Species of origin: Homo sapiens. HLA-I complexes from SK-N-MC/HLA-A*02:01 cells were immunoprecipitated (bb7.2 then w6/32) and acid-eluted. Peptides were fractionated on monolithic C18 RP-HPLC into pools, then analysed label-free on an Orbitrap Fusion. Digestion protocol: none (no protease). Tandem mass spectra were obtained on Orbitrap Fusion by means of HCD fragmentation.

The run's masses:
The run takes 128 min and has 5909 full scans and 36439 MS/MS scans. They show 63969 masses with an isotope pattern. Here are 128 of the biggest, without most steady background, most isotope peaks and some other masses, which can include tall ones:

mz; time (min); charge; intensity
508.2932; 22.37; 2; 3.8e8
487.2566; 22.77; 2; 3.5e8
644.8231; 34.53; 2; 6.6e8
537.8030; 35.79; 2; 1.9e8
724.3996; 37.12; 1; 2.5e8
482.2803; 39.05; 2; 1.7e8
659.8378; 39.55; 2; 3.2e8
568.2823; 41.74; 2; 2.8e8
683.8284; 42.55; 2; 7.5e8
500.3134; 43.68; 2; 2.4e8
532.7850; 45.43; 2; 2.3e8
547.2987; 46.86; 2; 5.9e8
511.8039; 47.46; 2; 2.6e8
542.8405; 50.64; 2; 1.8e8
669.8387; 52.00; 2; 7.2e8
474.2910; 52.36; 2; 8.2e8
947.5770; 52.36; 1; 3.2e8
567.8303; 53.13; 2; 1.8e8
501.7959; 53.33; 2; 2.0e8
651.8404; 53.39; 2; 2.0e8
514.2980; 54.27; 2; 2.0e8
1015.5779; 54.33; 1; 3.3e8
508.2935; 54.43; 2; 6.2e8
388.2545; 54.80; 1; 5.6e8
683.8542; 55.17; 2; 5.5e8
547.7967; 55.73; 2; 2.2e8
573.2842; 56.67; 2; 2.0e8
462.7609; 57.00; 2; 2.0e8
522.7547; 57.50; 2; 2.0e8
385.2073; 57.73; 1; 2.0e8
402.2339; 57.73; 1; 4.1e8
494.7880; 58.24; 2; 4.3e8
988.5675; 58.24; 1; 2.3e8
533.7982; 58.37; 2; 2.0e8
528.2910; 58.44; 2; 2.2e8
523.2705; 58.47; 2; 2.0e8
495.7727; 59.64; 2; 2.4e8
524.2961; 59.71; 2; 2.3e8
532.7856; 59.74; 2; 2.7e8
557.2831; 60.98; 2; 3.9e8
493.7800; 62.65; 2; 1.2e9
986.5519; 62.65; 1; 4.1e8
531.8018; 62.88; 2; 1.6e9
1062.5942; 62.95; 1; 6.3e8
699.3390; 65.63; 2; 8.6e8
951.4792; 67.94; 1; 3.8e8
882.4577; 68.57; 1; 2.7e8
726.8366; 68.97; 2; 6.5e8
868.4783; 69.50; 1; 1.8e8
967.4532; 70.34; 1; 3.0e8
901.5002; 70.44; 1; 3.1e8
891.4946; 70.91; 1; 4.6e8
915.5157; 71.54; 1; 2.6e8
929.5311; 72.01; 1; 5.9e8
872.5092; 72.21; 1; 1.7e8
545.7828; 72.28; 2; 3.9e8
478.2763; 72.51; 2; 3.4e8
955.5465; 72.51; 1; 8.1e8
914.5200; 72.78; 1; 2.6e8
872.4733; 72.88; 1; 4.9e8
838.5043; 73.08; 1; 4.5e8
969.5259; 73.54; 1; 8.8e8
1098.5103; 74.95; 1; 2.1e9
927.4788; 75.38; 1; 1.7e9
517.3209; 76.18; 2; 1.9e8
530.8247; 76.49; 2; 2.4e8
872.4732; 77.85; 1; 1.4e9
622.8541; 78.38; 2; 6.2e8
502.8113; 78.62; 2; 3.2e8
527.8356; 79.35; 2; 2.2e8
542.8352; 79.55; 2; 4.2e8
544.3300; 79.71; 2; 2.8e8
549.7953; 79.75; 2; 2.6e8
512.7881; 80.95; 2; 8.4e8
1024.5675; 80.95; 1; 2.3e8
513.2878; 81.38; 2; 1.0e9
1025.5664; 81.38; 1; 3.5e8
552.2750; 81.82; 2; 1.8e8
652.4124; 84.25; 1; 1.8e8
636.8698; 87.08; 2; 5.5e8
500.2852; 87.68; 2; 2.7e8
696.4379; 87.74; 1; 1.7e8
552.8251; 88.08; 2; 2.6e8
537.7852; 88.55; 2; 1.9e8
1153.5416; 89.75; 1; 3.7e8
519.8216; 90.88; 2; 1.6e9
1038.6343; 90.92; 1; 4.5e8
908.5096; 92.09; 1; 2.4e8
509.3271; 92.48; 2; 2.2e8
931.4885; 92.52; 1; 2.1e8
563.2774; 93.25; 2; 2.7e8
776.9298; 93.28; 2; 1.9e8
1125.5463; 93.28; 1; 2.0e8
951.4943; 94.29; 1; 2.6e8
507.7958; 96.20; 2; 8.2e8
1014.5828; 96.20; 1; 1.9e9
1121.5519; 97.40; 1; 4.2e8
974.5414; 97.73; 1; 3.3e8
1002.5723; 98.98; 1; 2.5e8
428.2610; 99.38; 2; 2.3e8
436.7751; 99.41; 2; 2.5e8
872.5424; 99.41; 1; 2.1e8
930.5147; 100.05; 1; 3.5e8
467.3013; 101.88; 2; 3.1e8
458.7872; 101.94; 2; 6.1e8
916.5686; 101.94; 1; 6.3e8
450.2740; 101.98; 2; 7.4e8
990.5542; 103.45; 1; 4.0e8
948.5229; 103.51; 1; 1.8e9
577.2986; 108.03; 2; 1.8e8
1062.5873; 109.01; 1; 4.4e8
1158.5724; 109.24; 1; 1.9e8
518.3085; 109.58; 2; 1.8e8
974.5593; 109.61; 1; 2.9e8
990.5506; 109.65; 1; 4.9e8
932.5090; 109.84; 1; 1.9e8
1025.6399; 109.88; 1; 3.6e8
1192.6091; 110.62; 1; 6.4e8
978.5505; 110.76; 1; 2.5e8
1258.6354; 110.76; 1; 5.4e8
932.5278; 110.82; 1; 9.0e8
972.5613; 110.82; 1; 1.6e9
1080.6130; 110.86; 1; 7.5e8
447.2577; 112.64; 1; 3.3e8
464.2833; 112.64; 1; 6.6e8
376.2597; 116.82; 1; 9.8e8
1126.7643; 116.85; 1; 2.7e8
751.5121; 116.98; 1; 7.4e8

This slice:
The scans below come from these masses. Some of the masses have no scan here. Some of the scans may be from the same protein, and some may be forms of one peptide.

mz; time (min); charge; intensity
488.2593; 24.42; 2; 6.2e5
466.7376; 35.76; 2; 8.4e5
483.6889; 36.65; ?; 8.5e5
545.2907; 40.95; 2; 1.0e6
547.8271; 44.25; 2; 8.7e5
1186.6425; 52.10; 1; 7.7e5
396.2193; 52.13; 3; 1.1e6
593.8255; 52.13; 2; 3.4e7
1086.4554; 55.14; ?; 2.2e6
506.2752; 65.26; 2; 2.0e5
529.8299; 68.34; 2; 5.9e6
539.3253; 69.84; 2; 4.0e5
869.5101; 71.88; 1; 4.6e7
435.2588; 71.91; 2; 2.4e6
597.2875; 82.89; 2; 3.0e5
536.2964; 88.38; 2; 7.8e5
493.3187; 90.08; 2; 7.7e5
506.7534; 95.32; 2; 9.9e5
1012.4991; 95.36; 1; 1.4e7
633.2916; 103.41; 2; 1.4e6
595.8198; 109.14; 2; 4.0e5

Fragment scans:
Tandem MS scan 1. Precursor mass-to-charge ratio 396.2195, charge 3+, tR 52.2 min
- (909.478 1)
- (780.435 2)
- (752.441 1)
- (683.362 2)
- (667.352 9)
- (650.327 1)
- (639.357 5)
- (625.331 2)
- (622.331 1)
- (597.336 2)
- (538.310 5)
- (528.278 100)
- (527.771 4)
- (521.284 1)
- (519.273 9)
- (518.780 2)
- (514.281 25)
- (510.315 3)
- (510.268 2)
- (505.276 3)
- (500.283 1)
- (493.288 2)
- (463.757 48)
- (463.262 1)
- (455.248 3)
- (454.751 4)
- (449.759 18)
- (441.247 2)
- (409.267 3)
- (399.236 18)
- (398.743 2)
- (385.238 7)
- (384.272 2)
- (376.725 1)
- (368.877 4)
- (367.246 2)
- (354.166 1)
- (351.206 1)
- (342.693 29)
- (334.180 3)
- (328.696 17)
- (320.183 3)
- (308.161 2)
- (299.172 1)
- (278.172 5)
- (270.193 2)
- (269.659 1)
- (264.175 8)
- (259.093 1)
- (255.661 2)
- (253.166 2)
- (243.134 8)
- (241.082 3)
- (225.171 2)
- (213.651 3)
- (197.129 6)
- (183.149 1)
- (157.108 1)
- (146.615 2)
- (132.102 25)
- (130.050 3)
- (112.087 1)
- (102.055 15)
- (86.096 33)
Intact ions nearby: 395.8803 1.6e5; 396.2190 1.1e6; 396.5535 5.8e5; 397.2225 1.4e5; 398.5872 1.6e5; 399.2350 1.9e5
Rank 1: RLREEIEEL - firm, 99%
Interpreted peaks:
- (909.478 1) b7-NH3
- (780.435 2) b6-NH3
- (752.441 1) ?
- (683.362 2) ?
- (667.352 9) b5-NH3
- (650.327 1) ?
- (639.357 5) ?
- (625.331 2) ?
- (622.331 1) ?
- (597.336 2) ?
- (538.310 5) b4-NH3
- (528.278 100) b8++
- (527.771 4) ?
- (521.284 1) ?
- (519.273 9) b8-H2O++
- (518.780 2) ?
- (514.281 25) ?
- (510.315 3) ?
- (510.268 2) ?
- (505.276 3) ?
- (500.283 1) ?
- (493.288 2) ?
- (463.757 48) b7++
- (463.262 1) ?
- (455.248 3) b7-NH3++
- (454.751 4) b7-H2O++
- (449.759 18) ?
- (441.247 2) ?
- (409.267 3) b3-NH3
- (399.236 18) b6++
- (398.743 2) ?
- (385.238 7) ?
- (384.272 2) ?
- (376.725 1) ?
- (368.877 4) ?
- (367.246 2) ?
- (354.166 1) ?
- (351.206 1) ?
- (342.693 29) b5++
- (334.180 3) b5-NH3++
- (328.696 17) ?
- (320.183 3) ?
- (308.161 2) ?
- (299.172 1) ?
- (278.172 5) b4++
- (270.193 2) b2
- (269.659 1) b4-NH3++
- (264.175 8) ?
- (259.093 1) internal EE
- (255.661 2) ?
- (253.166 2) b2-NH3
- (243.134 8) y2-H2O
- (241.082 3) internal EE-H2O
- (225.171 2) ?
- (213.651 3) b3++
- (197.129 6) ?
- (183.149 1) ?
- (157.108 1) ?
- (146.615 2) ?
- (132.102 25) y1
- (130.050 3) ?
- (112.087 1) immonium R-NH3
- (102.055 15) immonium E
- (86.096 33) immonium L/I

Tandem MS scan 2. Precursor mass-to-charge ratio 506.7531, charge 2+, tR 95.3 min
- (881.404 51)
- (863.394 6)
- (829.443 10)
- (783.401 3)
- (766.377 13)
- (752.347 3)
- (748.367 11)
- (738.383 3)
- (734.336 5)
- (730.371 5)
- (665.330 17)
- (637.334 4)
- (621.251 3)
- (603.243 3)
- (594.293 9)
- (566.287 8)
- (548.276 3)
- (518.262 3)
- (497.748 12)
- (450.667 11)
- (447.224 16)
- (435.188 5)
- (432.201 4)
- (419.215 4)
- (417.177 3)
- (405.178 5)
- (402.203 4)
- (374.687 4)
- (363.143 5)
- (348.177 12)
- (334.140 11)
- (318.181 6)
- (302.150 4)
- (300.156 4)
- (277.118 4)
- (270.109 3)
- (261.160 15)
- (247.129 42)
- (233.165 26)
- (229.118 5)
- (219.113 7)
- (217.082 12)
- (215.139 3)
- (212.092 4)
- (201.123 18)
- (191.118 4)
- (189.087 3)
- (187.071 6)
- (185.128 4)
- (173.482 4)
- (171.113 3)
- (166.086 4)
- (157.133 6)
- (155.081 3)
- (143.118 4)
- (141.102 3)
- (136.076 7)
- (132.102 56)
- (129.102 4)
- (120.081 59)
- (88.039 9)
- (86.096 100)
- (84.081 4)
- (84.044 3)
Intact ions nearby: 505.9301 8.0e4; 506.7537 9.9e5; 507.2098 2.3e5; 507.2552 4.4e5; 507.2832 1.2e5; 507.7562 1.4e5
Rank 1: FLGEFATDI - firm, 99%
Interpreted peaks:
- (881.404 51) b8
- (863.394 6) b8-H2O
- (829.443 10) ?
- (783.401 3) ?
- (766.377 13) b7
- (752.347 3) y7
- (748.367 11) b7-H2O
- (738.383 3) a7
- (734.336 5) y7-H2O
- (730.371 5) ?
- (665.330 17) b6
- (637.334 4) a6
- (621.251 3) ?
- (603.243 3) ?
- (594.293 9) b5
- (566.287 8) y5
- (548.276 3) y5-H2O
- (518.262 3) ?
- (497.748 12) parent-H2O++
- (450.667 11) ?
- (447.224 16) b4
- (435.188 5) internal FATD
- (432.201 4) ?
- (419.215 4) y4
- (417.177 3) ?
- (405.178 5) internal GEFA
- (402.203 4) ?
- (374.687 4) ?
- (363.143 5) ?
- (348.177 12) y3
- (334.140 11) internal GEF
- (318.181 6) b3
- (302.150 4) ?
- (300.156 4) internal LGE
- (277.118 4) internal EF
- (270.109 3) ?
- (261.160 15) b2
- (247.129 42) y2
- (233.165 26) a2
- (229.118 5) y2-H2O
- (219.113 7) internal FA
- (217.082 12) internal TD
- (215.139 3) ?
- (212.092 4) ?
- (201.123 18) ?
- (191.118 4) internal FA-CO
- (189.087 3) internal TD-CO
- (187.071 6) internal GE
- (185.128 4) ?
- (173.482 4) ?
- (171.113 3) internal LG
- (166.086 4) ?
- (157.133 6) ?
- (155.081 3) ?
- (143.118 4) internal LG-CO
- (141.102 3) ?
- (136.076 7) ?
- (132.102 56) y1
- (129.102 4) ?
- (120.081 59) immonium F
- (88.039 9) immonium D
- (86.096 100) immonium L/I
- (84.081 4) ?
- (84.044 3) immonium E-H2O

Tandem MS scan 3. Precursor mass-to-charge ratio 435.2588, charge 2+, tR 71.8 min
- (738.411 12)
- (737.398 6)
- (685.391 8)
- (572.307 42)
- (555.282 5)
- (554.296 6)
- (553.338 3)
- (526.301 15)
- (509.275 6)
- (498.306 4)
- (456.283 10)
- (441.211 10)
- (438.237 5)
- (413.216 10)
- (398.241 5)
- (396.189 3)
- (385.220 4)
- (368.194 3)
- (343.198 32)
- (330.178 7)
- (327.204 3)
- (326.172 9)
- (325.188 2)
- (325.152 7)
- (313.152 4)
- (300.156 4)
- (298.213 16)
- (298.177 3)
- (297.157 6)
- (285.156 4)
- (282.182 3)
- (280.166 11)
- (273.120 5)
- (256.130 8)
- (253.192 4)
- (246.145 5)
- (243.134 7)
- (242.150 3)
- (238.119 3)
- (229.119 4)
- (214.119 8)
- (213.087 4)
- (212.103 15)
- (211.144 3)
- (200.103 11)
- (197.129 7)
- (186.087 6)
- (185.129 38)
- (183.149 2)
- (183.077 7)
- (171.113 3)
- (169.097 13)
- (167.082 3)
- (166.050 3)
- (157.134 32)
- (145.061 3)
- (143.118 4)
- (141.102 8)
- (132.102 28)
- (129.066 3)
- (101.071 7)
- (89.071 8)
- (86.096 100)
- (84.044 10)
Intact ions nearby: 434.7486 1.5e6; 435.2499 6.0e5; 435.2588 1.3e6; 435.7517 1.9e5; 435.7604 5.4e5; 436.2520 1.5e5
Rank 1: ALLPASGQI - firm, 99%
Interpreted peaks:
- (738.411 12) b8
- (737.398 6) ?
- (685.391 8) y7
- (572.307 42) y6
- (555.282 5) y6-NH3
- (554.296 6) y6-H2O
- (553.338 3) b6
- (526.301 15) ?
- (509.275 6) ?
- (498.306 4) ?
- (456.283 10) ?
- (441.211 10) internal PASGQ
- (438.237 5) ?
- (413.216 10) ?
- (398.241 5) ?
- (396.189 3) ?
- (385.220 4) ?
- (368.194 3) ?
- (343.198 32) ?
- (330.178 7) ?
- (327.204 3) ?
- (326.172 9) ?
- (325.188 2) ?
- (325.152 7) ?
- (313.152 4) internal PASG
- (300.156 4) y3-NH3
- (298.213 16) b3
- (298.177 3) ?
- (297.157 6) ?
- (285.156 4) ?
- (282.182 3) internal LPA
- (280.166 11) ?
- (273.120 5) internal SGQ
- (256.130 8) internal PAS
- (253.192 4) ?
- (246.145 5) ?
- (243.134 7) y2-NH3
- (242.150 3) y2-H2O
- (238.119 3) internal PAS-H2O
- (229.119 4) ?
- (214.119 8) ?
- (213.087 4) ?
- (212.103 15) ?
- (211.144 3) internal LP
- (200.103 11) ?
- (197.129 7) ?
- (186.087 6) internal GQ
- (185.129 38) b2
- (183.149 2) internal LP-CO
- (183.077 7) ?
- (171.113 3) ?
- (169.097 13) internal PA
- (167.082 3) ?
- (166.050 3) ?
- (157.134 32) a2
- (145.061 3) internal SG
- (143.118 4) ?
- (141.102 8) internal PA-CO
- (132.102 28) y1
- (129.066 3) ?
- (101.071 7) immonium Q
- (89.071 8) ?
- (86.096 100) immonium L/I
- (84.044 10) immonium Q-NH3

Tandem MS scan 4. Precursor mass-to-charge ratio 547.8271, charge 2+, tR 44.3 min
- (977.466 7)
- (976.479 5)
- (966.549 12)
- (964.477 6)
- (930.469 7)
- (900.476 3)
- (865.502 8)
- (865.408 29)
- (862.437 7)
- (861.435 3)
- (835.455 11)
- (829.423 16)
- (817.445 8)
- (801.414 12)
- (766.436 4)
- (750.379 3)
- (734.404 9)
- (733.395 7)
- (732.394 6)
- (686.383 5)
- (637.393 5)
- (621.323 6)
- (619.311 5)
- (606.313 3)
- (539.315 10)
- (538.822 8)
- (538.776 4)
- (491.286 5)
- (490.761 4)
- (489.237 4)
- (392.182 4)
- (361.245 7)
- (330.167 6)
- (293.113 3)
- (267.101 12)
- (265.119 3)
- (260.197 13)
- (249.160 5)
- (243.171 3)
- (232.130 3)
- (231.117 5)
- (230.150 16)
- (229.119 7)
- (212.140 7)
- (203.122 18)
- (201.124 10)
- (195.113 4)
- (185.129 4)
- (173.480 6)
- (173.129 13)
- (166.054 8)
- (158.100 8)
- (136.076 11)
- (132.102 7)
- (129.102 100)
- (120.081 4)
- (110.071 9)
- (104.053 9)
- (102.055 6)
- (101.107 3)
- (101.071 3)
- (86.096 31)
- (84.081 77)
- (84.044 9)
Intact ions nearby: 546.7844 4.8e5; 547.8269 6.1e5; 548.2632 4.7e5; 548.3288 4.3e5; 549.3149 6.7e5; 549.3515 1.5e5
Rank 1: KTVEYITKL - firm, 99%
Interpreted peaks:
- (977.466 7) ?
- (976.479 5) ?
- (966.549 12) y8
- (964.477 6) ?
- (930.469 7) ?
- (900.476 3) ?
- (865.502 8) y7
- (865.408 29) ?
- (862.437 7) ?
- (861.435 3) ?
- (835.455 11) b7
- (829.423 16) ?
- (817.445 8) b7-H2O
- (801.414 12) ?
- (766.436 4) y6
- (750.379 3) ?
- (734.404 9) b6
- (733.395 7) ?
- (732.394 6) ?
- (686.383 5) ?
- (637.393 5) y5
- (621.323 6) b5
- (619.311 5) ?
- (606.313 3) ?
- (539.315 10) parent-NH3++
- (538.822 8) parent-H2O++
- (538.776 4) ?
- (491.286 5) ?
- (490.761 4) ?
- (489.237 4) ?
- (392.182 4) internal VEY
- (361.245 7) y3
- (330.167 6) internal TVE
- (293.113 3) ?
- (267.101 12) ?
- (265.119 3) ?
- (260.197 13) y2
- (249.160 5) ?
- (243.171 3) y2-NH3
- (232.130 3) ?
- (231.117 5) ?
- (230.150 16) b2
- (229.119 7) ?
- (212.140 7) b2-H2O
- (203.122 18) ?
- (201.124 10) ?
- (195.113 4) ?
- (185.129 4) ?
- (173.480 6) ?
- (173.129 13) ?
- (166.054 8) ?
- (158.100 8) ?
- (136.076 11) immonium Y
- (132.102 7) y1
- (129.102 100) ?
- (120.081 4) ?
- (110.071 9) ?
- (104.053 9) ?
- (102.055 6) immonium E
- (101.107 3) a1
- (101.071 3) ?
- (86.096 31) immonium L/I
- (84.081 77) immonium K-NH3
- (84.044 9) immonium E-H2O
Likely co-fragmented peptide: MVDDRLVTM[Oxidation]/2 at m/z 548.26, with y1 166.054, b2 231.117, y2 267.101, y6 750.379, b7 829.423, y7 865.408, b8 930.469, y8 964.477

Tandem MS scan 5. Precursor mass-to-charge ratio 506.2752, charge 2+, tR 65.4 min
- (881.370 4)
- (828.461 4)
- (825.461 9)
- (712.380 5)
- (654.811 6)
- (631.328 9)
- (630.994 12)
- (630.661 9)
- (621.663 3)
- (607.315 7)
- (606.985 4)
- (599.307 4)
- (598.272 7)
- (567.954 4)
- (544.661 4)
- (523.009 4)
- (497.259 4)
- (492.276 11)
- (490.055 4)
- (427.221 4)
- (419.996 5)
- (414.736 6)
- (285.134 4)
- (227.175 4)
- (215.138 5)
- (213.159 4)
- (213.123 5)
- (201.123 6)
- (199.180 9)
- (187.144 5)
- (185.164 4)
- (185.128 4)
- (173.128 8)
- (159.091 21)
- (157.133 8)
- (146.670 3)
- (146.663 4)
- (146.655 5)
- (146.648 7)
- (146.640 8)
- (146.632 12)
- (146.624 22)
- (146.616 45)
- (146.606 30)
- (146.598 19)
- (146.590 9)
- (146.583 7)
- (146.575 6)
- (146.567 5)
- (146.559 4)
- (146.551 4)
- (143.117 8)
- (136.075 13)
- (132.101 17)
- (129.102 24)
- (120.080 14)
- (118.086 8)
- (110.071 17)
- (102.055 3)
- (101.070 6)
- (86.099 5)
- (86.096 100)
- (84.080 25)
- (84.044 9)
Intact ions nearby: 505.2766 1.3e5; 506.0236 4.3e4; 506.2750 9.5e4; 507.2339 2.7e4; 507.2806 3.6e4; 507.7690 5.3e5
Rank 1: none found

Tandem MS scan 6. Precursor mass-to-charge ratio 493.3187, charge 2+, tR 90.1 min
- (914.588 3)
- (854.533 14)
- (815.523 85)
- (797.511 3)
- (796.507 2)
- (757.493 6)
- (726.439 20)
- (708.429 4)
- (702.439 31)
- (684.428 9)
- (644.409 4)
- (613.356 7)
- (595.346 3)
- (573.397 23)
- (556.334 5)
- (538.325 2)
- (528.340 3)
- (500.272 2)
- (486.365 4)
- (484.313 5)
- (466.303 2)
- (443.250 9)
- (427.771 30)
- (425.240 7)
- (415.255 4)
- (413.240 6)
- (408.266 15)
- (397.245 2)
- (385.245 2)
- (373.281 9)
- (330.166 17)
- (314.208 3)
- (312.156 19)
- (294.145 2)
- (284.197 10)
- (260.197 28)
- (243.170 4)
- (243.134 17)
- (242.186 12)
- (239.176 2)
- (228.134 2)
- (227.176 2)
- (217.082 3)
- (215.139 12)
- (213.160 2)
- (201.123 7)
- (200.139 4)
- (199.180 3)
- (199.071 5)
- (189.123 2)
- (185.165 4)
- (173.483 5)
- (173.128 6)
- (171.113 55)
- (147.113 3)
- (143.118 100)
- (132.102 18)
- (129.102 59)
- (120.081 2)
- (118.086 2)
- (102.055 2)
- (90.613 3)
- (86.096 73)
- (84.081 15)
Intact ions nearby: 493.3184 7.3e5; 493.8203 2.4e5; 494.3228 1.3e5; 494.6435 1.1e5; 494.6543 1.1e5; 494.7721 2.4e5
Rank 1: AVLESLLKL - firm, 99%
Interpreted peaks:
- (914.588 3) y8
- (854.533 14) b8
- (815.523 85) y7
- (797.511 3) y7-H2O
- (796.507 2) ?
- (757.493 6) ?
- (726.439 20) b7
- (708.429 4) b7-H2O
- (702.439 31) y6
- (684.428 9) y6-H2O
- (644.409 4) ?
- (613.356 7) b6
- (595.346 3) b6-H2O
- (573.397 23) y5
- (556.334 5) ?
- (538.325 2) ?
- (528.340 3) ?
- (500.272 2) b5
- (486.365 4) y4
- (484.313 5) parent-H2O++
- (466.303 2) ?
- (443.250 9) internal LESL
- (427.771 30) b8++
- (425.240 7) ?
- (415.255 4) ?
- (413.240 6) b4
- (408.266 15) y7++
- (397.245 2) ?
- (385.245 2) a4
- (373.281 9) y3
- (330.166 17) internal LES
- (314.208 3) internal SLL
- (312.156 19) internal LES-H2O
- (294.145 2) ?
- (284.197 10) b3
- (260.197 28) y2
- (243.170 4) y2-NH3
- (243.134 17) internal LE
- (242.186 12) y2-H2O
- (239.176 2) ?
- (228.134 2) ?
- (227.176 2) internal LL
- (217.082 3) internal ES
- (215.139 12) internal LE-CO
- (213.160 2) internal VL
- (201.123 7) internal SL
- (200.139 4) ?
- (199.180 3) internal LL-CO
- (199.071 5) internal ES-H2O
- (189.123 2) ?
- (185.165 4) internal VL-CO
- (173.483 5) ?
- (173.128 6) internal SL-CO
- (171.113 55) b2
- (147.113 3) ?
- (143.118 100) a2
- (132.102 18) y1
- (129.102 59) ?
- (120.081 2) ?
- (118.086 2) ?
- (102.055 2) immonium E
- (90.613 3) ?
- (86.096 73) immonium L/I
- (84.081 15) immonium K-NH3

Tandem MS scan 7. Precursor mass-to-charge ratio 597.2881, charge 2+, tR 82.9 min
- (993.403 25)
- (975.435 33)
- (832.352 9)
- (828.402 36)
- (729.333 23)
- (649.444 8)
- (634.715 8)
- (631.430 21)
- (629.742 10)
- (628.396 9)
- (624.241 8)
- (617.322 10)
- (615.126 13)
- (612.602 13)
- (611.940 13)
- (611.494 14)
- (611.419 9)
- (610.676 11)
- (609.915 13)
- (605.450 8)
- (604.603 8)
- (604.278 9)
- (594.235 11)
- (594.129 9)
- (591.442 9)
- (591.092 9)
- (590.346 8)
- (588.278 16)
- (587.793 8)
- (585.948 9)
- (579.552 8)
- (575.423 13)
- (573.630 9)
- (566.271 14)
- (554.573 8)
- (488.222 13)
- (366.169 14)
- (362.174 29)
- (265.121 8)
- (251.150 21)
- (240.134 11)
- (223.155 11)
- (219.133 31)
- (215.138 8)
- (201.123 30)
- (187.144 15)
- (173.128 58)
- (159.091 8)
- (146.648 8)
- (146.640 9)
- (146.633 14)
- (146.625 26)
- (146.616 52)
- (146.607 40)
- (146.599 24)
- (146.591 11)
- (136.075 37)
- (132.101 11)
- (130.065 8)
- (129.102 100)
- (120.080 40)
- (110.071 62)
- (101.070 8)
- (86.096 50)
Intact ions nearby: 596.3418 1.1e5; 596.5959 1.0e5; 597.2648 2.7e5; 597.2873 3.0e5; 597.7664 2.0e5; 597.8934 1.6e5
Rank 1: HLWEYVM[Oxidation]SI - firm, 99%
Interpreted peaks:
- (993.403 25) ?
- (975.435 33) b7
- (832.352 9) ?
- (828.402 36) b6
- (729.333 23) b5
- (649.444 8) ?
- (634.715 8) ?
- (631.430 21) ?
- (629.742 10) ?
- (628.396 9) ?
- (624.241 8) ?
- (617.322 10) ?
- (615.126 13) ?
- (612.602 13) ?
- (611.940 13) ?
- (611.494 14) ?
- (611.419 9) ?
- (610.676 11) ?
- (609.915 13) ?
- (605.450 8) ?
- (604.603 8) ?
- (604.278 9) ?
- (594.235 11) ?
- (594.129 9) ?
- (591.442 9) ?
- (591.092 9) ?
- (590.346 8) ?
- (588.278 16) parent-H2O++
- (587.793 8) ?
- (585.948 9) ?
- (579.552 8) ?
- (575.423 13) ?
- (573.630 9) ?
- (566.271 14) b4
- (554.573 8) ?
- (488.222 13) b7++
- (366.169 14) y3
- (362.174 29) ?
- (265.121 8) ?
- (251.150 21) b2
- (240.134 11) ?
- (223.155 11) a2
- (219.133 31) y2
- (215.138 8) ?
- (201.123 30) y2-H2O
- (187.144 15) ?
- (173.128 58) ?
- (159.091 8) immonium W
- (146.648 8) ?
- (146.640 9) ?
- (146.633 14) ?
- (146.625 26) ?
- (146.616 52) ?
- (146.607 40) ?
- (146.599 24) ?
- (146.591 11) ?
- (136.075 37) immonium Y
- (132.101 11) y1
- (130.065 8) ?
- (129.102 100) ?
- (120.080 40) ?
- (110.071 62) immonium H
- (101.070 8) ?
- (86.096 50) immonium L/I

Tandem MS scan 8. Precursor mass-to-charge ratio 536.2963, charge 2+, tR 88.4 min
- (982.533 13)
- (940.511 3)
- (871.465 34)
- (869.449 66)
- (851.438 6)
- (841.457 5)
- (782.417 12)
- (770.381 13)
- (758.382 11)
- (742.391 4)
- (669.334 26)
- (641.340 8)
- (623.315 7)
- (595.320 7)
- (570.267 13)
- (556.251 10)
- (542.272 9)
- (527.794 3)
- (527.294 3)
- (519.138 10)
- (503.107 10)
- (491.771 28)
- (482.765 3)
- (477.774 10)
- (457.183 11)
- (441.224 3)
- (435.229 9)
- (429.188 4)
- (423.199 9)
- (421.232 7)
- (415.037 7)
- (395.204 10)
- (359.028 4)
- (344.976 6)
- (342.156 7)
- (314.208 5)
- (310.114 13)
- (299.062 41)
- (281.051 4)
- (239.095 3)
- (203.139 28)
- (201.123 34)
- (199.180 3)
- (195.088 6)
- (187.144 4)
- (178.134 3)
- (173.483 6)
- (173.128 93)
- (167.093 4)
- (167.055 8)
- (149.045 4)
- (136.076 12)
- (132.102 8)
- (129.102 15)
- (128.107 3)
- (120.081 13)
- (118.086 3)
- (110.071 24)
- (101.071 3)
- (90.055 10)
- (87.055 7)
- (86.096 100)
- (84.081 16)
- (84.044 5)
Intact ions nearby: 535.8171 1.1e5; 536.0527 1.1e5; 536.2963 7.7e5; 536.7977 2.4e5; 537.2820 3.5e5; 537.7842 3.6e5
Rank 1: SLLDGHFVLA - firm, 99%
Interpreted peaks:
- (982.533 13) b9
- (940.511 3) ?
- (871.465 34) y8
- (869.449 66) b8
- (851.438 6) b8-H2O
- (841.457 5) a8
- (782.417 12) ?
- (770.381 13) b7
- (758.382 11) y7
- (742.391 4) a7
- (669.334 26) ?
- (641.340 8) ?
- (623.315 7) b6
- (595.320 7) a6
- (570.267 13) ?
- (556.251 10) ?
- (542.272 9) ?
- (527.794 3) parent-H2O++ M+1
- (527.294 3) parent-H2O++
- (519.138 10) ?
- (503.107 10) ?
- (491.771 28) b9++
- (482.765 3) b9-H2O++
- (477.774 10) ?
- (457.183 11) internal DGHF
- (441.224 3) internal GHFV
- (435.229 9) b8++
- (429.188 4) ?
- (423.199 9) internal LDGH
- (421.232 7) ?
- (415.037 7) ?
- (395.204 10) ?
- (359.028 4) ?
- (344.976 6) ?
- (342.156 7) internal GHF
- (314.208 5) b3
- (310.114 13) internal DGH
- (299.062 41) ?
- (281.051 4) ?
- (239.095 3) ?
- (203.139 28) y2
- (201.123 34) b2
- (199.180 3) ?
- (195.088 6) internal GH
- (187.144 4) ?
- (178.134 3) ?
- (173.483 6) ?
- (173.128 93) a2
- (167.093 4) internal GH-CO
- (167.055 8) ?
- (149.045 4) ?
- (136.076 12) ?
- (132.102 8) ?
- (129.102 15) ?
- (128.107 3) ?
- (120.081 13) immonium F
- (118.086 3) ?
- (110.071 24) immonium H
- (101.071 3) ?
- (90.055 10) y1
- (87.055 7) ?
- (86.096 100) immonium L/I
- (84.081 16) ?
- (84.044 5) ?

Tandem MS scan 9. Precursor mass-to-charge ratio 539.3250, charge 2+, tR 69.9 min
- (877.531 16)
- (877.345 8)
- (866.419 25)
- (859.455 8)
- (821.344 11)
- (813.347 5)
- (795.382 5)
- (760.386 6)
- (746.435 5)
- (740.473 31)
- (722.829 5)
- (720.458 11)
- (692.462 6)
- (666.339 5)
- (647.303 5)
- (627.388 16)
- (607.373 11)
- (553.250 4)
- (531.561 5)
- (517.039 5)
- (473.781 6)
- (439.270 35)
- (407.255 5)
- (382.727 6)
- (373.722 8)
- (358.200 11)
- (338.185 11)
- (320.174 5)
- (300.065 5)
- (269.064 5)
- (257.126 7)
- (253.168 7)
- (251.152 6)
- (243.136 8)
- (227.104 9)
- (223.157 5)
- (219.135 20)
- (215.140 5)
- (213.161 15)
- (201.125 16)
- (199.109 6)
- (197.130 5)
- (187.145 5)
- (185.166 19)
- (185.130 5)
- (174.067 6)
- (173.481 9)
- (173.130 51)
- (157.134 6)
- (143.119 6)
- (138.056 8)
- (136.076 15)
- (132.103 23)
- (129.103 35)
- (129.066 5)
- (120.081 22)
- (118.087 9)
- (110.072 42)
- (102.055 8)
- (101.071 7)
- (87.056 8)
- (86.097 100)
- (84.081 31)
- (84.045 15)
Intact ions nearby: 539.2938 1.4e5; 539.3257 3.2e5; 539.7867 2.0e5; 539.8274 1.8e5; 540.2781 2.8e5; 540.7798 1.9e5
Rank 1: SLHLRIPEI - firm, 99%
Interpreted peaks:
- (877.531 16) y7
- (877.345 8) ?
- (866.419 25) ?
- (859.455 8) ?
- (821.344 11) ?
- (813.347 5) ?
- (795.382 5) ?
- (760.386 6) ?
- (746.435 5) ?
- (740.473 31) y6
- (722.829 5) ?
- (720.458 11) b6
- (692.462 6) a6
- (666.339 5) ?
- (647.303 5) ?
- (627.388 16) y5
- (607.373 11) b5
- (553.250 4) ?
- (531.561 5) ?
- (517.039 5) ?
- (473.781 6) b8++
- (439.270 35) y7++
- (407.255 5) internal HLR
- (382.727 6) ?
- (373.722 8) ?
- (358.200 11) y3
- (338.185 11) b3
- (320.174 5) b3-H2O
- (300.065 5) ?
- (269.064 5) ?
- (257.126 7) ?
- (253.168 7) ?
- (251.152 6) internal LH
- (243.136 8) y2-H2O
- (227.104 9) internal PE
- (223.157 5) internal LH-CO
- (219.135 20) ?
- (215.140 5) ?
- (213.161 15) ?
- (201.125 16) b2
- (199.109 6) internal PE-CO
- (197.130 5) ?
- (187.145 5) ?
- (185.166 19) ?
- (185.130 5) ?
- (174.067 6) ?
- (173.481 9) ?
- (173.130 51) a2
- (157.134 6) ?
- (143.119 6) ?
- (138.056 8) ?
- (136.076 15) ?
- (132.103 23) y1
- (129.103 35) ?
- (129.066 5) ?
- (120.081 22) ?
- (118.087 9) ?
- (110.072 42) immonium H
- (102.055 8) immonium E
- (101.071 7) ?
- (87.056 8) ?
- (86.097 100) immonium L/I
- (84.081 31) ?
- (84.045 15) immonium E-H2O

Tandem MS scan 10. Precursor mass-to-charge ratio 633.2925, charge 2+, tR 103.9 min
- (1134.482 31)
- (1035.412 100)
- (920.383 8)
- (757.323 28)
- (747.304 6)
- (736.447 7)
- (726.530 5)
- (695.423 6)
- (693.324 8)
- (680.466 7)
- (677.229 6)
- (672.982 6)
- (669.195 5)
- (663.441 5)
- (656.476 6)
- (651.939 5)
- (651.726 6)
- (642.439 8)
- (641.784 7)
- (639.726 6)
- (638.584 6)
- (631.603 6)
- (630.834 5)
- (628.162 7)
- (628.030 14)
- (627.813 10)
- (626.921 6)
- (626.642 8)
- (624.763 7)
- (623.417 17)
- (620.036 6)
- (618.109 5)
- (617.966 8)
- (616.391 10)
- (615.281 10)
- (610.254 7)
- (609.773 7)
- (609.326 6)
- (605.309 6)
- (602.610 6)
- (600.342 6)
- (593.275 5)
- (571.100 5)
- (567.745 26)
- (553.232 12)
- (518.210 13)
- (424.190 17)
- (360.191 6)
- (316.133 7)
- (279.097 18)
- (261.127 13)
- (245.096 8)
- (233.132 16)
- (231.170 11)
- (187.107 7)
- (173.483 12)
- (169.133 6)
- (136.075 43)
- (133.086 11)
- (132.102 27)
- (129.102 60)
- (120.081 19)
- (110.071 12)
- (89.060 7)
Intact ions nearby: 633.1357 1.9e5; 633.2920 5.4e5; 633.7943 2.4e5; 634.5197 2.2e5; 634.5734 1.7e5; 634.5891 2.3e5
Rank 1: M[Oxidation]LYEGFYDVL - firm, 99%
Interpreted peaks:
- (1134.482 31) b9
- (1035.412 100) b8
- (920.383 8) b7
- (757.323 28) b6
- (747.304 6) ?
- (736.447 7) ?
- (726.530 5) ?
- (695.423 6) ?
- (693.324 8) b6-CH4SO
- (680.466 7) ?
- (677.229 6) ?
- (672.982 6) ?
- (669.195 5) ?
- (663.441 5) ?
- (656.476 6) ?
- (651.939 5) ?
- (651.726 6) ?
- (642.439 8) ?
- (641.784 7) ?
- (639.726 6) ?
- (638.584 6) ?
- (631.603 6) ?
- (630.834 5) ?
- (628.162 7) ?
- (628.030 14) ?
- (627.813 10) ?
- (626.921 6) ?
- (626.642 8) ?
- (624.763 7) ?
- (623.417 17) ?
- (620.036 6) ?
- (618.109 5) ?
- (617.966 8) ?
- (616.391 10) ?
- (615.281 10) ?
- (610.254 7) b5
- (609.773 7) ?
- (609.326 6) ?
- (605.309 6) ?
- (602.610 6) ?
- (600.342 6) ?
- (593.275 5) ?
- (571.100 5) ?
- (567.745 26) ?
- (553.232 12) b4
- (518.210 13) ?
- (424.190 17) b3
- (360.191 6) b3-CH4SO
- (316.133 7) ?
- (279.097 18) internal YD
- (261.127 13) b2
- (245.096 8) ?
- (233.132 16) a2
- (231.170 11) y2
- (187.107 7) ?
- (173.483 12) ?
- (169.133 6) ?
- (136.075 43) immonium Y
- (133.086 11) ?
- (132.102 27) y1
- (129.102 60) ?
- (120.081 19) immonium F
- (110.071 12) ?
- (89.060 7) ?

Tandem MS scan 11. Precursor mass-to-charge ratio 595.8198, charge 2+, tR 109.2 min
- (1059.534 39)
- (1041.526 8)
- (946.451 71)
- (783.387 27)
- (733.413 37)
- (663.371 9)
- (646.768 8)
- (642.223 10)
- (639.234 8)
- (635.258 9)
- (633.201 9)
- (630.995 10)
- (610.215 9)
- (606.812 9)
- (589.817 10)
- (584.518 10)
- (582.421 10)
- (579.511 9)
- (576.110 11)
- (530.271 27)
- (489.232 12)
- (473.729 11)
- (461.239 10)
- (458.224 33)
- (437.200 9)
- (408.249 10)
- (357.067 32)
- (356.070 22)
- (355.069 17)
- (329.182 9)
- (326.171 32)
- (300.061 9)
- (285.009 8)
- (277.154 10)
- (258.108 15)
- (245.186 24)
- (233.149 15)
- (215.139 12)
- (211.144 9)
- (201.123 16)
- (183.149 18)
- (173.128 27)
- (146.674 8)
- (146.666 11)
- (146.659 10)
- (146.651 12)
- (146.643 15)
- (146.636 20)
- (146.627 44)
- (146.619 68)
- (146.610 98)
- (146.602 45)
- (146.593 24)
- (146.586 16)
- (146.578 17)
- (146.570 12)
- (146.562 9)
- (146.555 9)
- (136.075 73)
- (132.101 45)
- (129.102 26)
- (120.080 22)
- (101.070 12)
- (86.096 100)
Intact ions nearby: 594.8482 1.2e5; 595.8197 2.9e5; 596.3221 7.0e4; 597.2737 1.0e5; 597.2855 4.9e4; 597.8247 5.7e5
Rank 1: SLQEPLDYLL - good, 95%
Interpreted peaks:
- (1059.534 39) b9
- (1041.526 8) b9-H2O
- (946.451 71) b8
- (783.387 27) b7
- (733.413 37) y6
- (663.371 9) ?
- (646.768 8) ?
- (642.223 10) ?
- (639.234 8) ?
- (635.258 9) ?
- (633.201 9) ?
- (630.995 10) ?
- (610.215 9) ?
- (606.812 9) ?
- (589.817 10) ?
- (584.518 10) ?
- (582.421 10) ?
- (579.511 9) ?
- (576.110 11) ?
- (530.271 27) ?
- (489.232 12) internal PLDY
- (473.729 11) ?
- (461.239 10) ?
- (458.224 33) b4
- (437.200 9) ?
- (408.249 10) y3
- (357.067 32) ?
- (356.070 22) ?
- (355.069 17) ?
- (329.182 9) b3
- (326.171 32) internal PLD
- (300.061 9) ?
- (285.009 8) ?
- (277.154 10) ?
- (258.108 15) ?
- (245.186 24) y2
- (233.149 15) ?
- (215.139 12) ?
- (211.144 9) ?
- (201.123 16) b2
- (183.149 18) ?
- (173.128 27) a2
- (146.674 8) ?
- (146.666 11) ?
- (146.659 10) ?
- (146.651 12) ?
- (146.643 15) ?
- (146.636 20) ?
- (146.627 44) ?
- (146.619 68) ?
- (146.610 98) ?
- (146.602 45) ?
- (146.593 24) ?
- (146.586 16) ?
- (146.578 17) ?
- (146.570 12) ?
- (146.562 9) ?
- (146.555 9) ?
- (136.075 73) immonium Y
- (132.101 45) y1
- (129.102 26) ?
- (120.080 22) ?
- (101.070 12) immonium Q
- (86.096 100) immonium L/I

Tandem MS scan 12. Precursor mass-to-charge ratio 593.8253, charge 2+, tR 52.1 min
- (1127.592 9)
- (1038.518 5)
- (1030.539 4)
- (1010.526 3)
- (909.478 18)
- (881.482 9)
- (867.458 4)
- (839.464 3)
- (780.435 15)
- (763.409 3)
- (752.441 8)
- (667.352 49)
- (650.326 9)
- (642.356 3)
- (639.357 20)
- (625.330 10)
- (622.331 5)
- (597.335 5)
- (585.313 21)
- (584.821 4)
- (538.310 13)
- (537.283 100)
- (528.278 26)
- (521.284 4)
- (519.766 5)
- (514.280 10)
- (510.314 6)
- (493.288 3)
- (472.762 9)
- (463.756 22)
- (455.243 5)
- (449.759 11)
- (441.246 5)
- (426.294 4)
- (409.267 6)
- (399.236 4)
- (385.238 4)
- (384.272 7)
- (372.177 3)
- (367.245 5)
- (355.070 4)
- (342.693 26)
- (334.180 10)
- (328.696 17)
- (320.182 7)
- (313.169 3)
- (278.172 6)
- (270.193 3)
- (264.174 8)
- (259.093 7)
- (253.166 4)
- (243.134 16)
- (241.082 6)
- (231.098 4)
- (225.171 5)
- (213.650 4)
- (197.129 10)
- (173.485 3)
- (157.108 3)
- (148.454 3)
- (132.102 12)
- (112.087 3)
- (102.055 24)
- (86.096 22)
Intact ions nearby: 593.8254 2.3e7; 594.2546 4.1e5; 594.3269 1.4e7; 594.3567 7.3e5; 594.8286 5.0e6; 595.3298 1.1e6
The same neutral mass as scan 1, at another charge and at about the same time. Recurring here: that scan's b2, b4++, b5++, b6++, b7++, b8++ and y1.
Rank 1: RLREEIEEL - firm, 99%
Interpreted peaks:
- (1127.592 9) ?
- (1038.518 5) b8-NH3
- (1030.539 4) y8
- (1010.526 3) ?
- (909.478 18) b7-NH3
- (881.482 9) ?
- (867.458 4) ?
- (839.464 3) ?
- (780.435 15) b6-NH3
- (763.409 3) ?
- (752.441 8) ?
- (667.352 49) b5-NH3
- (650.326 9) ?
- (642.356 3) ?
- (639.357 20) ?
- (625.330 10) ?
- (622.331 5) ?
- (597.335 5) ?
- (585.313 21) parent-NH3++
- (584.821 4) parent-H2O++
- (538.310 13) b4-NH3
- (537.283 100) ?
- (528.278 26) b8++
- (521.284 4) ?
- (519.766 5) b8-NH3++
- (514.280 10) ?
- (510.314 6) ?
- (493.288 3) ?
- (472.762 9) ?
- (463.756 22) b7++
- (455.243 5) b7-NH3++
- (449.759 11) ?
- (441.246 5) ?
- (426.294 4) b3
- (409.267 6) b3-NH3
- (399.236 4) b6++
- (385.238 4) ?
- (384.272 7) ?
- (372.177 3) y3-H2O
- (367.245 5) ?
- (355.070 4) ?
- (342.693 26) b5++
- (334.180 10) b5-NH3++
- (328.696 17) ?
- (320.182 7) ?
- (313.169 3) ?
- (278.172 6) b4++
- (270.193 3) b2
- (264.174 8) ?
- (259.093 7) internal EE
- (253.166 4) b2-NH3
- (243.134 16) y2-H2O
- (241.082 6) internal EE-H2O
- (231.098 4) internal EE-CO
- (225.171 5) ?
- (213.650 4) ?
- (197.129 10) ?
- (173.485 3) ?
- (157.108 3) ?
- (148.454 3) ?
- (132.102 12) y1
- (112.087 3) immonium R-NH3
- (102.055 24) immonium E
- (86.096 22) immonium L/I

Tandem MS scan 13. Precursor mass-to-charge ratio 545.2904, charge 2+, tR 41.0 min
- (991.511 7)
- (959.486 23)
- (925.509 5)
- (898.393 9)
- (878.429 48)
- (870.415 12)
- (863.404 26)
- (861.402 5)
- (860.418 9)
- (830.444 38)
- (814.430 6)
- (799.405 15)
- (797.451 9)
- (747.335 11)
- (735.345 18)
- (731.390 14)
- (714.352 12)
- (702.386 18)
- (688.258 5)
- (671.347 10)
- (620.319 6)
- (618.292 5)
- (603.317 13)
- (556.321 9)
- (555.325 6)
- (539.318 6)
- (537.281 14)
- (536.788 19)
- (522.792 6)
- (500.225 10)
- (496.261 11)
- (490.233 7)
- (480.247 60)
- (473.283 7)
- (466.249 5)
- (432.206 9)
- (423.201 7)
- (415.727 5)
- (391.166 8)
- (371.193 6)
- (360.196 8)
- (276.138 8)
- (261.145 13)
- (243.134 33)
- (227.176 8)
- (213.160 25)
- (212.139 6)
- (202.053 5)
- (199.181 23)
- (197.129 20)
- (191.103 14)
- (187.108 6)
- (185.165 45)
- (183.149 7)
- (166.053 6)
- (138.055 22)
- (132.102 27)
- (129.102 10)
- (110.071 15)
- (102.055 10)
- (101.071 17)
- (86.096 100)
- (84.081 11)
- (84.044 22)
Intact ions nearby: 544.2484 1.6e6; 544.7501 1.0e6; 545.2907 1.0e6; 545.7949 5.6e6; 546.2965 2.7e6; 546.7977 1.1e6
Rank 1: LLQDM[Oxidation]GQRL - firm, 99%
Interpreted peaks:
- (991.511 7) ?
- (959.486 23) ?
- (925.509 5) ?
- (898.393 9) ?
- (878.429 48) ?
- (870.415 12) ?
- (863.404 26) y7
- (861.402 5) ?
- (860.418 9) ?
- (830.444 38) ?
- (814.430 6) ?
- (799.405 15) y7-CH4SO
- (797.451 9) ?
- (747.335 11) ?
- (735.345 18) y6
- (731.390 14) ?
- (714.352 12) ?
- (702.386 18) ?
- (688.258 5) ?
- (671.347 10) y6-CH4SO
- (620.319 6) y5
- (618.292 5) ?
- (603.317 13) ?
- (556.321 9) y5-CH4SO
- (555.325 6) ?
- (539.318 6) ?
- (537.281 14) ?
- (536.788 19) ?
- (522.792 6) ?
- (500.225 10) ?
- (496.261 11) ?
- (490.233 7) ?
- (480.247 60) ?
- (473.283 7) y4
- (466.249 5) ?
- (432.206 9) y7++
- (423.201 7) y7-H2O++
- (415.727 5) ?
- (391.166 8) ?
- (371.193 6) ?
- (360.196 8) ?
- (276.138 8) ?
- (261.145 13) ?
- (243.134 33) ?
- (227.176 8) b2
- (213.160 25) ?
- (212.139 6) ?
- (202.053 5) ?
- (199.181 23) a2
- (197.129 20) ?
- (191.103 14) ?
- (187.108 6) ?
- (185.165 45) ?
- (183.149 7) ?
- (166.053 6) ?
- (138.055 22) ?
- (132.102 27) y1
- (129.102 10) ?
- (110.071 15) ?
- (102.055 10) ?
- (101.071 17) immonium Q
- (86.096 100) immonium L/I
- (84.081 11) ?
- (84.044 22) immonium Q-NH3
Likely co-fragmented peptide: VLM[Oxidation]KDVQEI/2 at m/z 545.79, with b2 213.160, y2 261.145, b3 360.196, b5 603.317, b6 702.386, y6 731.390, b7 830.444, y7 878.429, b8 959.486, y8 991.511

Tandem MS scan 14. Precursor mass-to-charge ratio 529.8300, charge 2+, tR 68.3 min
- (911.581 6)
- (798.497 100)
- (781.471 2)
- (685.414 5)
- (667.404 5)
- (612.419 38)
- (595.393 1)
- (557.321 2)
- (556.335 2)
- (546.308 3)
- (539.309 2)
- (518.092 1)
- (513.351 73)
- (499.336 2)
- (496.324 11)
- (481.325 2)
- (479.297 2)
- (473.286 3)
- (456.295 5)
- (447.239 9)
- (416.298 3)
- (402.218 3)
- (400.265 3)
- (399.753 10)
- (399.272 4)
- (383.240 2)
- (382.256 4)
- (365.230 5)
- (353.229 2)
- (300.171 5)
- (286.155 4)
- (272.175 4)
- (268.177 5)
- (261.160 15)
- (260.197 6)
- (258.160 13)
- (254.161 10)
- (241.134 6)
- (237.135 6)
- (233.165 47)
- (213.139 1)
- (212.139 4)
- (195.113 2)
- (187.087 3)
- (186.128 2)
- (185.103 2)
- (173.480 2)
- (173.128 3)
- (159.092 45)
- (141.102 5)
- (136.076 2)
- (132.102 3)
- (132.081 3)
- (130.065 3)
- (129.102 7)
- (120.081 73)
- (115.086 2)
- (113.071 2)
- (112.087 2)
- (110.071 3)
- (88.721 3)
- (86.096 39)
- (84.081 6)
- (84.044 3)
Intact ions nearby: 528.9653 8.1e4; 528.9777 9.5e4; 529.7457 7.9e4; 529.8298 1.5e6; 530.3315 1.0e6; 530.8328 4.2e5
Rank 1: FLWVPRKL - firm, 99%
Interpreted peaks:
- (911.581 6) y7
- (798.497 100) y6
- (781.471 2) y6-NH3
- (685.414 5) ?
- (667.404 5) ?
- (612.419 38) y5
- (595.393 1) y5-NH3
- (557.321 2) ?
- (556.335 2) ?
- (546.308 3) b4
- (539.309 2) internal WVPR
- (518.092 1) ?
- (513.351 73) y4
- (499.336 2) ?
- (496.324 11) y4-NH3
- (481.325 2) internal VPRK
- (479.297 2) ?
- (473.286 3) ?
- (456.295 5) y7++
- (447.239 9) b3
- (416.298 3) y3
- (402.218 3) ?
- (400.265 3) ?
- (399.753 10) y6++
- (399.272 4) y3-NH3
- (383.240 2) ?
- (382.256 4) internal PRK
- (365.230 5) ?
- (353.229 2) internal VPR
- (300.171 5) internal LW
- (286.155 4) internal WV
- (272.175 4) internal LW-CO
- (268.177 5) ?
- (261.160 15) b2
- (260.197 6) y2
- (258.160 13) internal WV-CO
- (254.161 10) internal PR
- (241.134 6) ?
- (237.135 6) ?
- (233.165 47) a2
- (213.139 1) ?
- (212.139 4) ?
- (195.113 2) ?
- (187.087 3) ?
- (186.128 2) ?
- (185.103 2) ?
- (173.480 2) ?
- (173.128 3) ?
- (159.092 45) immonium W
- (141.102 5) ?
- (136.076 2) ?
- (132.102 3) y1
- (132.081 3) ?
- (130.065 3) ?
- (129.102 7) ?
- (120.081 73) immonium F
- (115.086 2) ?
- (113.071 2) ?
- (112.087 2) immonium R-NH3
- (110.071 3) ?
- (88.721 3) ?
- (86.096 39) immonium L/I
- (84.081 6) immonium K-NH3
- (84.044 3) ?

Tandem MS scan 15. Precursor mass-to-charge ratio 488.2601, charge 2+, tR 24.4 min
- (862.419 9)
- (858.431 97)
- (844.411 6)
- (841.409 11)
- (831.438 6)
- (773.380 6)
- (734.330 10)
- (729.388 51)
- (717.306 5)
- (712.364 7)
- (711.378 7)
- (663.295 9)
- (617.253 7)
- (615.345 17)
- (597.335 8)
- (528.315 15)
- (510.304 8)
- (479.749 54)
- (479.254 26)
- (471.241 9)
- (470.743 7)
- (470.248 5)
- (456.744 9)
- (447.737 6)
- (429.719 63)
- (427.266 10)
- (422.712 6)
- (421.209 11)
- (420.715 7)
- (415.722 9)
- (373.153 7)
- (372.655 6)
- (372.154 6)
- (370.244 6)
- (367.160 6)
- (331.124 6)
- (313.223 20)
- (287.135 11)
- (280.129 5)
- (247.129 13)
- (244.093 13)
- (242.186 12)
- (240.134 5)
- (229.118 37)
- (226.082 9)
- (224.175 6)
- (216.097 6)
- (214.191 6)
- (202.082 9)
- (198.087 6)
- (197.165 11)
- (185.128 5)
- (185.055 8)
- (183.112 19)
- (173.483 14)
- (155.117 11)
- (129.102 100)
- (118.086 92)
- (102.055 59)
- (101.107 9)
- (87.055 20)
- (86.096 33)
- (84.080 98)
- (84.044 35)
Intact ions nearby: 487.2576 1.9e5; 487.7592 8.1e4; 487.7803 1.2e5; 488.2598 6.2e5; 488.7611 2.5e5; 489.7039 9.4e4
Rank 1: KIAGGTSNEV - firm, 99%
Interpreted peaks:
- (862.419 9) ?
- (858.431 97) b9
- (844.411 6) ?
- (841.409 11) b9-NH3
- (831.438 6) ?
- (773.380 6) ?
- (734.330 10) y8
- (729.388 51) b8
- (717.306 5) y8-NH3
- (712.364 7) b8-NH3
- (711.378 7) b8-H2O
- (663.295 9) y7
- (617.253 7) ?
- (615.345 17) b7
- (597.335 8) b7-H2O
- (528.315 15) b6
- (510.304 8) b6-H2O
- (479.749 54) parent-NH3++
- (479.254 26) parent-H2O++
- (471.241 9) ?
- (470.743 7) ?
- (470.248 5) ?
- (456.744 9) ?
- (447.737 6) ?
- (429.719 63) b9++
- (427.266 10) b5
- (422.712 6) ?
- (421.209 11) b9-NH3++
- (420.715 7) b9-H2O++
- (415.722 9) ?
- (373.153 7) ?
- (372.655 6) ?
- (372.154 6) ?
- (370.244 6) b4
- (367.160 6) ?
- (331.124 6) internal SNE
- (313.223 20) b3
- (287.135 11) internal AGGT
- (280.129 5) ?
- (247.129 13) y2
- (244.093 13) internal NE
- (242.186 12) b2
- (240.134 5) ?
- (229.118 37) y2-H2O
- (226.082 9) internal NE-H2O
- (224.175 6) b2-H2O
- (216.097 6) internal GGT
- (214.191 6) a2
- (202.082 9) internal SN
- (198.087 6) internal GGT-H2O
- (197.165 11) ?
- (185.128 5) internal IA
- (185.055 8) ?
- (183.112 19) ?
- (173.483 14) ?
- (155.117 11) ?
- (129.102 100) ?
- (118.086 92) y1
- (102.055 59) immonium E
- (101.107 9) a1
- (87.055 20) immonium N
- (86.096 33) immonium L/I
- (84.080 98) immonium K-NH3
- (84.044 35) immonium E-H2O

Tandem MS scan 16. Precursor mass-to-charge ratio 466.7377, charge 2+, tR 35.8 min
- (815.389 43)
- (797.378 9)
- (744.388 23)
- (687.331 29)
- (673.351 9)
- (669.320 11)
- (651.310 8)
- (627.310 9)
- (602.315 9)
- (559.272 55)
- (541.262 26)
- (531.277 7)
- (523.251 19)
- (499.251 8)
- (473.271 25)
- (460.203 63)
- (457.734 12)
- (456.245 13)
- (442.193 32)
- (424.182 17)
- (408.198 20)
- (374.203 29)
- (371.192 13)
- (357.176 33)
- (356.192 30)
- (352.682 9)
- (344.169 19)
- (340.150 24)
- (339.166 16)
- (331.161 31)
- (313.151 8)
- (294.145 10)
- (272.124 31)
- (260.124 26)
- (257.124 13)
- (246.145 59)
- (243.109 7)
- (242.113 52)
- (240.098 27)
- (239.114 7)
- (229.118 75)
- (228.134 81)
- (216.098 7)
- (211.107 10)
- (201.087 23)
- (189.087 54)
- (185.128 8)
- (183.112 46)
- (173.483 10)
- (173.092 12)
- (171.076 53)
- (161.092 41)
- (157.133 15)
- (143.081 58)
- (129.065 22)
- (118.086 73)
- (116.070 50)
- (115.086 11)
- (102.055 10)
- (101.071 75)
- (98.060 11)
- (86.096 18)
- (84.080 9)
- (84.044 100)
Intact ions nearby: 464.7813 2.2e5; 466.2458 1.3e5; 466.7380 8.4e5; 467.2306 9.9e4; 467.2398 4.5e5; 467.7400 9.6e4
Rank 1: STAAEVQQV - firm, 99%
Interpreted peaks:
- (815.389 43) b8
- (797.378 9) b8-H2O
- (744.388 23) y7
- (687.331 29) b7
- (673.351 9) y6
- (669.320 11) b7-H2O
- (651.310 8) ?
- (627.310 9) ?
- (602.315 9) y5
- (559.272 55) b6
- (541.262 26) b6-H2O
- (531.277 7) a6
- (523.251 19) ?
- (499.251 8) ?
- (473.271 25) y4
- (460.203 63) b5
- (457.734 12) parent-H2O++
- (456.245 13) y4-NH3
- (442.193 32) b5-H2O
- (424.182 17) ?
- (408.198 20) ?
- (374.203 29) y3
- (371.192 13) internal AAEV
- (357.176 33) y3-NH3
- (356.192 30) y3-H2O
- (352.682 9) ?
- (344.169 19) ?
- (340.150 24) ?
- (339.166 16) ?
- (331.161 31) b4
- (313.151 8) b4-H2O
- (294.145 10) ?
- (272.124 31) internal AAE
- (260.124 26) b3
- (257.124 13) internal QQ
- (246.145 59) y2
- (243.109 7) ?
- (242.113 52) b3-H2O
- (240.098 27) ?
- (239.114 7) ?
- (229.118 75) y2-NH3
- (228.134 81) y2-H2O
- (216.098 7) ?
- (211.107 10) ?
- (201.087 23) internal AE
- (189.087 54) b2
- (185.128 8) ?
- (183.112 46) ?
- (173.483 10) ?
- (173.092 12) internal TA
- (171.076 53) b2-H2O
- (161.092 41) a2
- (157.133 15) ?
- (143.081 58) internal AA
- (129.065 22) ?
- (118.086 73) y1
- (116.070 50) ?
- (115.086 11) internal AA-CO
- (102.055 10) immonium E
- (101.071 75) immonium Q
- (98.060 11) ?
- (86.096 18) ?
- (84.080 9) ?
- (84.044 100) immonium E-H2O

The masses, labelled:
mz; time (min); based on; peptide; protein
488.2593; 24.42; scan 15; KIAGGTSNEV; ESRP1
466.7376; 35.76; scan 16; STAAEVQQV; ESRP1 (or a close relative)
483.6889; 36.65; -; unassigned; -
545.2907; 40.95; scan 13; LLQDM[Oxidation]GQRL; CCNT1
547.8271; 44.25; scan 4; KTVEYITKL; MLXIP
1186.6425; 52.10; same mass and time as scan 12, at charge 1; RLREEIEEL; MLXIP (or a close relative)
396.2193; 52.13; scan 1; RLREEIEEL; MLXIP (or a close relative)
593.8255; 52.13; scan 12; RLREEIEEL; MLXIP (or a close relative)
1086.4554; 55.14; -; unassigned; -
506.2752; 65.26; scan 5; unassigned; -
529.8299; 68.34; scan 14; FLWVPRKL; SETD3
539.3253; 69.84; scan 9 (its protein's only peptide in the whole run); SLHLRIPEI; SLC15A4 (rests on one peptide)
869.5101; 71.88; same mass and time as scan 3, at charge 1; ALLPASGQI; EXOSC4
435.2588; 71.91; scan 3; ALLPASGQI; EXOSC4
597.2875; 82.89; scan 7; HLWEYVM[Oxidation]SI; CPT1A
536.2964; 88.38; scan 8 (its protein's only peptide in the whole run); SLLDGHFVLA; RAD9A (rests on one peptide)
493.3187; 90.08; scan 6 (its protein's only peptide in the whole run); AVLESLLKL; RFT1 (rests on one peptide)
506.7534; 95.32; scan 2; FLGEFATDI; ESRP1
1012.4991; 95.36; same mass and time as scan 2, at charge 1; FLGEFATDI; ESRP1
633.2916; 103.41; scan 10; M[Oxidation]LYEGFYDVL; FANCI
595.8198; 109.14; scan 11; SLQEPLDYLL; FANCI

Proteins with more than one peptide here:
- Scans 1, 4 and 12: 2 peptides of MLX-interacting protein (MLXIP, Q9HAP2). These scans cover residues 761-769 and 782-790 of its 919 residues. 1 of the peptides could also come from a close relative.
- Scans 2, 15 and 16: 3 peptides of Epithelial splicing regulatory protein 1 (ESRP1, Q6NXG1). These scans cover residues 307-316, 404-412 and 464-472 of its 681 residues. 1 of the peptides could also come from a close relative.
- Scans 10 and 11: 2 peptides of Fanconi anemia group I protein (FANCI, Q9NVI1). These scans cover residues 604-613 and 659-668 of its 1328 residues.